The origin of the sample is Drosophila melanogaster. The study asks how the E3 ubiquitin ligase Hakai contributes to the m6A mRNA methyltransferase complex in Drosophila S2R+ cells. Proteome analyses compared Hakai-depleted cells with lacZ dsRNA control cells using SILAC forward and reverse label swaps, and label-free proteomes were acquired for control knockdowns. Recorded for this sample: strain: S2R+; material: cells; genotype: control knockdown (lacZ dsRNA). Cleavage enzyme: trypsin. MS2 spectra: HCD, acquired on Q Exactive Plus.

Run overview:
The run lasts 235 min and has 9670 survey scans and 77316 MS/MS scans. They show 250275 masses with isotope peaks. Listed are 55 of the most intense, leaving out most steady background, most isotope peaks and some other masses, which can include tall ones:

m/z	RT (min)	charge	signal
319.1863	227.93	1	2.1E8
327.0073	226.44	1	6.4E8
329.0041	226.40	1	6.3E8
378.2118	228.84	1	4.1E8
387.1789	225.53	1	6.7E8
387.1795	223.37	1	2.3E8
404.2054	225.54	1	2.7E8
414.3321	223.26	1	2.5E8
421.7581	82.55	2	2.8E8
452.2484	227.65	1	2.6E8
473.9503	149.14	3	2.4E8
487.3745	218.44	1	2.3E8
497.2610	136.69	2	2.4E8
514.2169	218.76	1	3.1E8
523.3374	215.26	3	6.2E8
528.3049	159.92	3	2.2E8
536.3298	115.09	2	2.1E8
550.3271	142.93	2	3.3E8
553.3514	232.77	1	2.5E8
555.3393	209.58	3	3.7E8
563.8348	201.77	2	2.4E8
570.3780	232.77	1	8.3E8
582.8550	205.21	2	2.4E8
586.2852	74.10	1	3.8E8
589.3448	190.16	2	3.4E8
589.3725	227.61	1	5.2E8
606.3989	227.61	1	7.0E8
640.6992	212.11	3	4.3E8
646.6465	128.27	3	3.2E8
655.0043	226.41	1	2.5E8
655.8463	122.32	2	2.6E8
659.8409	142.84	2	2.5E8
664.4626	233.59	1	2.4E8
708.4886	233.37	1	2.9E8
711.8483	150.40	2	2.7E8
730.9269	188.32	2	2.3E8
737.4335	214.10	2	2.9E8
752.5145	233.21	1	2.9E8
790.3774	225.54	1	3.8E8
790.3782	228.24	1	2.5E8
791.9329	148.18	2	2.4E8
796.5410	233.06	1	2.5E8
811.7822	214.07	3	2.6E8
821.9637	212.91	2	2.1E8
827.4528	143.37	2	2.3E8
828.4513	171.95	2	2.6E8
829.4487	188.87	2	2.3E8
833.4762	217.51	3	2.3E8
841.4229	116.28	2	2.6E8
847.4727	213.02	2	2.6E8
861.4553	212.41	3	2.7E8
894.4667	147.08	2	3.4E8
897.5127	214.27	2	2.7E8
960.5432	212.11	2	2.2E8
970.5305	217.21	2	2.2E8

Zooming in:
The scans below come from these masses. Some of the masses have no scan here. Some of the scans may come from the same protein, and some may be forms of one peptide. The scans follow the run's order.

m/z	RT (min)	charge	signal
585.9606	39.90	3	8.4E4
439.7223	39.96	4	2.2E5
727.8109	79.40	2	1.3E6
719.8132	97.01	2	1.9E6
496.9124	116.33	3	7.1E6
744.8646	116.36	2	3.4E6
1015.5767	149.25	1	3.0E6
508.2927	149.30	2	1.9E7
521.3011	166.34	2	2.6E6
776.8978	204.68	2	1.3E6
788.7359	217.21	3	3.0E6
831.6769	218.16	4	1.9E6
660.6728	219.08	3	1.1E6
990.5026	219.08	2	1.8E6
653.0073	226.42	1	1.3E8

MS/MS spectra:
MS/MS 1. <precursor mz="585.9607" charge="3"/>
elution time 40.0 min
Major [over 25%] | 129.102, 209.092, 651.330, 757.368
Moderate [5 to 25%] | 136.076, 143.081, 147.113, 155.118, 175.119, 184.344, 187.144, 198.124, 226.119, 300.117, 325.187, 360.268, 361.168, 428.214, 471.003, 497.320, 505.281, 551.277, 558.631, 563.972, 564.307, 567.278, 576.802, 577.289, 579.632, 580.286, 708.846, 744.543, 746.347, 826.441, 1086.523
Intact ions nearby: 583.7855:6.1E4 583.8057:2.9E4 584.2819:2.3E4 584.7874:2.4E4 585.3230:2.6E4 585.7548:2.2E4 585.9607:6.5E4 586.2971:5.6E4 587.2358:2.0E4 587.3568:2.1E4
Annotation:
175.119  y1 +R
746.347  y5
1086.523  y8 +PDK
651.330  y10^2 +SK
708.846  y11^2 +D
757.368  y12^2 +P
226.119  b2-NH3
580.286  precursor-NH3^3
300.117  internal PDS
428.214  internal KPDS
Match: NKPDSKPDKELC(nem)TR 0.90
From: SD10334p (unc-45, Q960B1)

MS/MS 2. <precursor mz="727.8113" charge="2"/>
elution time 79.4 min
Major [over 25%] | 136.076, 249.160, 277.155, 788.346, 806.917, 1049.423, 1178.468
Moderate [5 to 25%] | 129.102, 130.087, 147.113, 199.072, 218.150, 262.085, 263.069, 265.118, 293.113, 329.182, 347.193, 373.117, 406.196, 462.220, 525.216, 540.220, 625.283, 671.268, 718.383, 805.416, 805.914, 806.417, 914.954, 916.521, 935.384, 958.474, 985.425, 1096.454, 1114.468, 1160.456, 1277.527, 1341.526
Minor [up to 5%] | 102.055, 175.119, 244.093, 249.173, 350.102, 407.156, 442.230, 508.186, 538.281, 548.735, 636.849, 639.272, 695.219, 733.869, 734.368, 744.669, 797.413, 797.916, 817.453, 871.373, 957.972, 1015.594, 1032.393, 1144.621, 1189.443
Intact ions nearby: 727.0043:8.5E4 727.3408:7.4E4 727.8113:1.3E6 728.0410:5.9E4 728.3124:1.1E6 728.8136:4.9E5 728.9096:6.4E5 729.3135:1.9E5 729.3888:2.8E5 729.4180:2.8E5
Annotation:
147.113  y1 +K
218.150  y2 +A
347.193  y3 +E
462.220  y4 +D
625.283  y5 +Y
788.346  y6 +Y
935.384  y7 +M(ox)
1049.423  y8 +N
525.216  y8^2
1178.468  y9 +E
1341.526  y10 +Y
671.268  y10^2
277.155  b2 +IY
406.196  b3 +E
129.102  y1-H2O
130.087  y1-NH3
329.182  y3-H2O
985.425  y8-CH4SO
1032.393  y8-NH3
1114.468  y9-CH4SO
1160.456  y9-H2O
1277.527  y10-CH4SO
639.272  y10-CH4SO^2
249.160  a2
244.093  internal EN
262.085  internal NM(ox)
265.118  internal YE-CO
293.113  internal YE
407.156  internal YEN
102.055  imm. E
136.076  imm. Y
Match: IYENM(ox)YYDEAK 0.99
From: SD10334p (unc-45, Q960B1)

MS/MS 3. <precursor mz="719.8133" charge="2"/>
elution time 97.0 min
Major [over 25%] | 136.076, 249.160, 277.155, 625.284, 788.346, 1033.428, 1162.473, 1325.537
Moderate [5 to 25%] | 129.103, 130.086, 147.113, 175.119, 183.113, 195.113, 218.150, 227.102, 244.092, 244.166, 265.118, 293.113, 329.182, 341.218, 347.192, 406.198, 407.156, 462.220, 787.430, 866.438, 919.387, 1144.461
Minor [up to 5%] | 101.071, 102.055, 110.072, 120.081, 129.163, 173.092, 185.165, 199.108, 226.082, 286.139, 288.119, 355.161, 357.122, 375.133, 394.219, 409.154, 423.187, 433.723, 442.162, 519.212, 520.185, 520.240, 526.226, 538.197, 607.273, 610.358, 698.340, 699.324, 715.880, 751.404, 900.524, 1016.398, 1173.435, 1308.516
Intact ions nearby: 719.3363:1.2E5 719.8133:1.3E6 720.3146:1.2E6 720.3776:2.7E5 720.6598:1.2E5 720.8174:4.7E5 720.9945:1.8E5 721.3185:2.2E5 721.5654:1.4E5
Relative to scan 2, the neutral mass is about 16.00 Da lighter. Shared peaks include that scan's b2, b3, y1, y2, y3, y4, y5 and y6. Moved by the same mass: scan 2's y7 to 919.387, y8 to 1033.428, y9 to 1162.473, y10 to 1325.537.
Annotation:
147.113  y1 +K
218.150  y2 +A
347.192  y3 +E
462.220  y4 +D
625.284  y5 +Y
788.346  y6 +Y
919.387  y7 +M
1033.428  y8 +N
1162.473  y9 +E
1325.537  y10 +Y
277.155  b2 +IY
406.198  b3 +E
520.240  b4 +N
129.103  y1-H2O
130.086  y1-NH3
329.182  y3-H2O
607.273  y5-H2O
1016.398  y8-NH3
1144.461  y9-H2O
1308.516  y10-NH3
249.160  a2
226.082  internal EN-H2O
244.092  internal EN
265.118  internal YE-CO
293.113  internal YE
357.122  internal ENM-H2O
375.133  internal ENM
407.156  internal YEN
409.154  internal NMY
442.162  internal YYD
538.197  internal YENM
102.055  imm. E
136.076  imm. Y
Match: IYENMYYDEAK 0.99
From: SD10334p (unc-45, Q960B1)

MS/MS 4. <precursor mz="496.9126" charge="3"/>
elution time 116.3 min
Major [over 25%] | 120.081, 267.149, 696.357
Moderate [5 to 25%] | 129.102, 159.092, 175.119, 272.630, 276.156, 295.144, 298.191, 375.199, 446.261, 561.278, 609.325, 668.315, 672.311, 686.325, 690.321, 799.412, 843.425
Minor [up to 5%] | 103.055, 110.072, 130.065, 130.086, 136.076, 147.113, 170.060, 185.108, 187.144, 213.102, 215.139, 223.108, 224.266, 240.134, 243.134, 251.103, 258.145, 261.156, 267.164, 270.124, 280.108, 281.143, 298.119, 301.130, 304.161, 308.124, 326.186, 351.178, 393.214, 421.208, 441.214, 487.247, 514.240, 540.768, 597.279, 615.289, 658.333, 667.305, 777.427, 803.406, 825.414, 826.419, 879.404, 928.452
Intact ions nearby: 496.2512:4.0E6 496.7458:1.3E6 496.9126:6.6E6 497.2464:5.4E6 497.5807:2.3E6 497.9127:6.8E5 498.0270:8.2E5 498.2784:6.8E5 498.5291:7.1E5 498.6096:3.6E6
Annotation:
175.119  y1 +R
304.161  y2 +E
375.199  y3 +A
561.278  y4 +W
281.143  y4^2
690.321  y5 +E
803.406  y6 +L
351.178  b3 +NVH
514.240  b4 +Y
615.289  b5 +T
686.325  b6 +A
799.412  b7 +L
928.452  b8 +E
272.630  y4-NH3^2
672.311  y5-H2O
597.279  b5-H2O
668.315  b6-H2O
658.333  a6
110.072  imm. H
136.076  imm. Y
159.092  imm. W
Match: NVHYTALEWAER 0.99
From: SD10334p (unc-45, Q960B1)
Probably co-isolated: FFSYGLEK (2+, m/z 495.75): y1 147.113, y2 276.156, b2 295.144, y4 446.261, y5 609.325, y6 696.357, y7 843.425

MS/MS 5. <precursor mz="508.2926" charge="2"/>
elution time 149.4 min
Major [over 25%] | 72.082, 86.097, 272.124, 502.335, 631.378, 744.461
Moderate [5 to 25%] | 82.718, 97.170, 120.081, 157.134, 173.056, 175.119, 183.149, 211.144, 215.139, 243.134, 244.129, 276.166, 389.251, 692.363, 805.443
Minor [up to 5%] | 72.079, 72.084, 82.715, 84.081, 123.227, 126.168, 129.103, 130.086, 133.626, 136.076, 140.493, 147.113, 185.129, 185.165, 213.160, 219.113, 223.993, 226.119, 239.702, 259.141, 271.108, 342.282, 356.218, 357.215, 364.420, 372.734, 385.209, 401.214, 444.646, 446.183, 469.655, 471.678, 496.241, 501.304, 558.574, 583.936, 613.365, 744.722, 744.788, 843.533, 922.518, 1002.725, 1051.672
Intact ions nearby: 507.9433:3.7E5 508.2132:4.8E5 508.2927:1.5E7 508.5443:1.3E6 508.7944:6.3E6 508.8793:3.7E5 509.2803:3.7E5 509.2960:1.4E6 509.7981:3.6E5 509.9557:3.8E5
Annotation:
175.119  y1 +R
276.166  y2 +T
389.251  y3 +I
502.335  y4 +L
631.378  y5 +E
744.461  y6 +I
372.734  y6^2
843.533  y7 +V
173.056  b2 +DG
272.124  b3 +V
385.209  b4 +I
259.141  y2-NH3
613.365  y5-H2O
496.241  b5-H2O
244.129  a3
357.215  a4
185.165  internal VI-CO
213.160  internal VI
215.139  internal IT
243.134  internal IE
356.218  internal IEL
72.082  imm. V
86.097  imm. L/I
Match: DGVIELITR 0.99
From: SD10334p (unc-45, Q960B1)

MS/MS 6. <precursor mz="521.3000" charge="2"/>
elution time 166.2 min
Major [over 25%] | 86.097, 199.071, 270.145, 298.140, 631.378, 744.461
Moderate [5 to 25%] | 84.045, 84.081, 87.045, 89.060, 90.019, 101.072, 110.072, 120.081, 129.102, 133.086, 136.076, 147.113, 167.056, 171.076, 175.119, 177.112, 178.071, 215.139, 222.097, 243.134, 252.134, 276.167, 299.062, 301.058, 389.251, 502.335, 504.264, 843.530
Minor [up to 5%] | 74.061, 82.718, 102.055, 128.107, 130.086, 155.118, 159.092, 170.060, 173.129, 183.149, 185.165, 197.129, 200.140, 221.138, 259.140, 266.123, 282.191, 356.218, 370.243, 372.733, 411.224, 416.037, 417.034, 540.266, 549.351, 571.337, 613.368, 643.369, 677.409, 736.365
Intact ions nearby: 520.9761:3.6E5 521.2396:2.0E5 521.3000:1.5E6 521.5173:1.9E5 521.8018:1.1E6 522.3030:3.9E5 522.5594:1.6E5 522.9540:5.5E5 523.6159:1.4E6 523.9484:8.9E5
Compared with scan 5, the neutral mass is about 26.01 Da heavier. The peaks in common include scan 5's y1, y2, y3, y4, y5, y6, y6^2 and y7. Shifted by that mass: scan 5's b2 to 199.071, b3 to 298.140, b4 to 411.224.
Annotation:
175.119  y1 +R
276.167  y2 +T
389.251  y3 +I
502.335  y4 +L
631.378  y5 +E
744.461  y6 +I
372.733  y6^2
843.530  y7 +V
199.071  b2 +(+26)-DG
298.140  b3 +V
411.224  b4 +I
540.266  b5 +E
259.140  y2-NH3
613.368  y5-H2O
171.076  a2
270.145  a3
197.129  internal IT-H2O
215.139  internal IT
243.134  internal IE
356.218  internal IEL
74.061  imm. T
84.045  imm. E-H2O
86.097  imm. L/I
102.055  imm. E
Match: (+26)-DGVIELITR 0.85
From: SD10334p (unc-45, Q960B1)

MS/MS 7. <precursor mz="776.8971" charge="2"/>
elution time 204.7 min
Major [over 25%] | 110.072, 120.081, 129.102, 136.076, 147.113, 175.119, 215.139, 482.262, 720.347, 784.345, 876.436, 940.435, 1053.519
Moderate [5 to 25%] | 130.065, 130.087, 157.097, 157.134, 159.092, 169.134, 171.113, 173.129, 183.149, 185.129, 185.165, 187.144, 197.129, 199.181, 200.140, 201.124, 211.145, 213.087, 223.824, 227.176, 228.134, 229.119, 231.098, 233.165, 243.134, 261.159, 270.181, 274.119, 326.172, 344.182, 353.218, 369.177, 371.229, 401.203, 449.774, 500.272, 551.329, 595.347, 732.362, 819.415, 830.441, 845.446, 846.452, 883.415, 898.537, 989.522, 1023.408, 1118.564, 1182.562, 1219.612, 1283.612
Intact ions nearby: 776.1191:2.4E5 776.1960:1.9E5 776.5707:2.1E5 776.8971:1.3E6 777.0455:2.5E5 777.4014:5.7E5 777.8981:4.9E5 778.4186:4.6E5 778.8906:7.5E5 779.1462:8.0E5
Annotation:
175.119  y1 +R
784.345  y5
883.415  y6 +V
940.435  y7 +G
1053.519  y8 +L
1182.562  y9 +E
1283.612  y10 +T
157.097  b2 +GV
270.181  b3 +L
371.229  b4 +T
500.272  b5 +E
720.347  y5-CH4SO
819.415  y6-CH4SO
876.436  y7-CH4SO
989.522  y8-CH4SO
1118.564  y9-CH4SO
1219.612  y10-CH4SO
353.218  b4-H2O
482.262  b5-H2O
595.347  b6-H2O
129.102  a2
169.134  internal VP-CO
171.113  internal LG
187.144  internal LT-CO
197.129  internal VP
213.087  internal TE-H2O
215.139  internal LT
231.098  internal TE
243.134  internal EL
326.172  internal LTE-H2O
344.182  internal LTE
401.203  internal TELG
120.081  imm. F
159.092  imm. W
Match: GVLTELGVPW(diox)FM(ox)R 0.85
From: SD10334p (unc-45, Q960B1)

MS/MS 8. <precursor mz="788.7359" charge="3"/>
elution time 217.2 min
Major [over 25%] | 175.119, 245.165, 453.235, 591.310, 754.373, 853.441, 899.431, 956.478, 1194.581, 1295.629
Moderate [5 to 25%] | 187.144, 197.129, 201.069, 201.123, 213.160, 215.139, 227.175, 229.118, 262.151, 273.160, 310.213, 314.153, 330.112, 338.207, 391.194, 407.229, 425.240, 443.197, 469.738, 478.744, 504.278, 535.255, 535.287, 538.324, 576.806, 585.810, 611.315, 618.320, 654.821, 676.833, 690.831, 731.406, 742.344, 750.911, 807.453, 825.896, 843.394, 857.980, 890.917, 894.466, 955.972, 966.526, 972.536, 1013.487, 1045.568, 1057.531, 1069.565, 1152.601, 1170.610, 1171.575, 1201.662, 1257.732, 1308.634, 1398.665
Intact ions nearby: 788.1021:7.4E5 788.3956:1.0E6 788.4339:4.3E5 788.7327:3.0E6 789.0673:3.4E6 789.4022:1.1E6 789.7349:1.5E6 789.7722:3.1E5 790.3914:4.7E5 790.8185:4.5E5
Annotation:
175.119  y1 +R
391.194  y3 +TD
504.278  y4 +I
591.310  y5 +S
754.373  y6 +Y
853.441  y7 +V
966.526  y8 +L
1194.581  y9 +C(nem)
1295.629  y10 +T
742.344  b6
843.394  b7 +T
956.478  b8 +L
478.744  b8^2
1069.565  b9 +L
535.287  b9^2
1170.610  b10 +T
585.810  b10^2
1398.665  b11 +C(nem)
469.738  b8-H2O^2
1152.601  b10-H2O
576.806  b10-H2O^2
690.831  b11-H2O^2
187.144  internal TL-CO
197.129  internal TL-H2O
201.123  internal SI
213.160  internal LV
215.139  internal TL
227.175  internal LL
229.118  internal ID
330.112  internal TC(nem)
443.197  internal LTC(nem)
Match: NNREIDTLLTC(nem)LVYSITDR 0.99
From: SD10334p (unc-45, Q960B1)

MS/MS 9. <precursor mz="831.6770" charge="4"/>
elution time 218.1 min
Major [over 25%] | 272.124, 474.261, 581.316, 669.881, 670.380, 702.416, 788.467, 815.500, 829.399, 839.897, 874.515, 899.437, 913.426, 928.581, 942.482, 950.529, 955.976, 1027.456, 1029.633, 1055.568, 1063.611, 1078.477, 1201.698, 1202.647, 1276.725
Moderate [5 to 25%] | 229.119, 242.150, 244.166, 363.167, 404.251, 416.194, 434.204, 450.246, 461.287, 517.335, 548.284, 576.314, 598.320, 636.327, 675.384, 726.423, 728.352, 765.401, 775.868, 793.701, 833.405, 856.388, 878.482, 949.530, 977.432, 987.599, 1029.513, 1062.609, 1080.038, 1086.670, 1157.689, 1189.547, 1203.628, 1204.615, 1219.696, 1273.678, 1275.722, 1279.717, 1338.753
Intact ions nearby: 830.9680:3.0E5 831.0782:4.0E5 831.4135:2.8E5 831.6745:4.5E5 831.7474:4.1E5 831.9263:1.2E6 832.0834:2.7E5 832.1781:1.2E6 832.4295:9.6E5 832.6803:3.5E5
Annotation:
404.251  y4
517.335  y5 +L
702.416  y7 +NA
815.500  y8 +L
928.581  y9 +I
1029.633  y10 +T
1157.689  y11 +Q
775.868  b13^2
839.897  b14^2 +Q
913.426  b15^2 +F
1027.456  b16^2 +C(nem)
878.482  y15-H2O^2
1189.547  b19-H2O^2
Match: VLDQKHENC(nem)VSTAQFC(nem)LQTILNALSGLK 0.90
From: SD10334p (unc-45, Q960B1)
Probably co-isolated: DVGIGGVISLLWFQR (2+, m/z 830.47): b3 272.124, y3 450.246, b7 598.320, y4 636.327, y7 949.530, y8 1062.609, y11 1275.722

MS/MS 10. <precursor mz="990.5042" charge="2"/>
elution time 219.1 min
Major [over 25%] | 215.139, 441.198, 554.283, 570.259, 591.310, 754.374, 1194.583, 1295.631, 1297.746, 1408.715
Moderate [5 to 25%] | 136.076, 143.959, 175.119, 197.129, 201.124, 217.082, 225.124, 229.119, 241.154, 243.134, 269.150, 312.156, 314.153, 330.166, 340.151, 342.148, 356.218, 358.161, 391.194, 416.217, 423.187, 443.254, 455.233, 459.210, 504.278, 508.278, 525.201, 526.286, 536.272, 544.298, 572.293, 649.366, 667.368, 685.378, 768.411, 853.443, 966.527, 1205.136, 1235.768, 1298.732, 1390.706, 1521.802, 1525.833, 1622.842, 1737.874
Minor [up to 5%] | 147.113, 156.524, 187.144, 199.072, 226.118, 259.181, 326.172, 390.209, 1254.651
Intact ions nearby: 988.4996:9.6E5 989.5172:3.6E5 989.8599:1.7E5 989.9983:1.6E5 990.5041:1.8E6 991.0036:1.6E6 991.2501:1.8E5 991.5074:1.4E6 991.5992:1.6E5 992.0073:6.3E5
Relative to scan 8, the neutral mass is about 384.19 Da lighter. Recurring here: that scan's y3, y4, y5, y6, y7, y8, y9 and y10. Moved by the same mass: scan 8's b6 to 358.161 (b3 here), b7 to 459.210 (b4 here), b8 to 572.293 (b5 here), b9 to 685.378 (b6 here).
Annotation:
175.119  y1 +R
391.194  y3 +TD
504.278  y4 +I
591.310  y5 +S
754.374  y6 +Y
853.443  y7 +V
966.527  y8 +L
1194.583  y9 +C(nem)
1295.631  y10 +T
1408.715  y11 +L
1521.802  y12 +L
1622.842  y13 +T
1737.874  y14 +D
243.134  b2 +EI
358.161  b3 +D
459.210  b4 +T
572.293  b5 +L
685.378  b6 +L
1390.706  y11-H2O
225.124  b2-H2O
340.151  b3-H2O
441.198  b4-H2O
554.283  b5-H2O
667.368  b6-H2O
768.411  b7-H2O
215.139  a2
330.166  a3
544.298  a5
199.072  internal DT-H2O
201.124  internal SI
217.082  internal DT
229.119  internal ID
314.153  internal C(nem)L-CO
342.148  internal C(nem)L
443.254  internal IDTL
136.076  imm. Y
Match: EIDTLLTC(nem)LVYSITDR 0.99
From: SD10334p (unc-45, Q960B1)

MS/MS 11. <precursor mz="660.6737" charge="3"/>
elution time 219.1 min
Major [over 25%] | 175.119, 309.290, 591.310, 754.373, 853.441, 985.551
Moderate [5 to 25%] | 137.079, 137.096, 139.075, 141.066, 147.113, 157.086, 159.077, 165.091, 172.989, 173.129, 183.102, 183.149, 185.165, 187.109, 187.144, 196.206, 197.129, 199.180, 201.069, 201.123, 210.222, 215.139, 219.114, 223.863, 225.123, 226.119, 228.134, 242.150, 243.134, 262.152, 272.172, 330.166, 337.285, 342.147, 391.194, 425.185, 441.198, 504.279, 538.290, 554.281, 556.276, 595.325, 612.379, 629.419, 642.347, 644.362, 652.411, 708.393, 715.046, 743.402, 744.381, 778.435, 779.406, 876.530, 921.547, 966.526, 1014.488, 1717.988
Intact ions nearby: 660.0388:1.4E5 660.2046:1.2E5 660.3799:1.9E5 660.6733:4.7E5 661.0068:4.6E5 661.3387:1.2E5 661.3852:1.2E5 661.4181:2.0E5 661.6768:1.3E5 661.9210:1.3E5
The same neutral mass as scan 10, in a different charge state and at about the same time. Shared peaks include scan 10's b2, y1, y3, y4, y5, y6, y7 and y8.
Annotation:
175.119  y1 +R
391.194  y3 +TD
504.279  y4 +I
591.310  y5 +S
754.373  y6 +Y
853.441  y7 +V
966.526  y8 +L
243.134  b2 +EI
1014.488  b8
225.123  b2-H2O
441.198  b4-H2O
554.281  b5-H2O
215.139  a2
330.166  a3
173.129  internal SI-CO
201.123  internal SI
342.147  internal C(nem)L
556.276  internal LLTC(nem)
Match: EIDTLLTC(nem)LVYSITDR 0.99
From: SD10334p (unc-45, Q960B1)

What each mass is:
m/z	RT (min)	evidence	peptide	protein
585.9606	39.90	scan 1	NKPDSKPDKELC(nem)TR	unc-45
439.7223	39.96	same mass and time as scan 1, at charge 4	NKPDSKPDKELC(nem)TR	unc-45
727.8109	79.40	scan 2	IYENM(ox)YYDEAK	unc-45
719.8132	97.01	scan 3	IYENMYYDEAK	unc-45
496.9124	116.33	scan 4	NVHYTALEWAER	unc-45
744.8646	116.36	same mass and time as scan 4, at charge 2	NVHYTALEWAER	unc-45
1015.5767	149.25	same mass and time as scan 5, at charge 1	DGVIELITR	unc-45
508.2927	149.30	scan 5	DGVIELITR	unc-45
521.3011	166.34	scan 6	(+26)-DGVIELITR	unc-45
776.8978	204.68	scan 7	GVLTELGVPW(diox)FM(ox)R	unc-45
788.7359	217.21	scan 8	NNREIDTLLTC(nem)LVYSITDR	unc-45
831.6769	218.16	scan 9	VLDQKHENC(nem)VSTAQFC(nem)LQTILNALSGLK	unc-45
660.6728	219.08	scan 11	EIDTLLTC(nem)LVYSITDR	unc-45
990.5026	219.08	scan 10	EIDTLLTC(nem)LVYSITDR	unc-45
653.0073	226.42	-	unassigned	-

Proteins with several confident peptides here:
- Scans 1, 2, 3, 4, 5, 6, 7, 8, 9, 10 and 11: 8 peptides of SD10334p (unc-45, Q960B1). These scans cover residues 224-297, 305-325 and 368-378 of its 947 residues.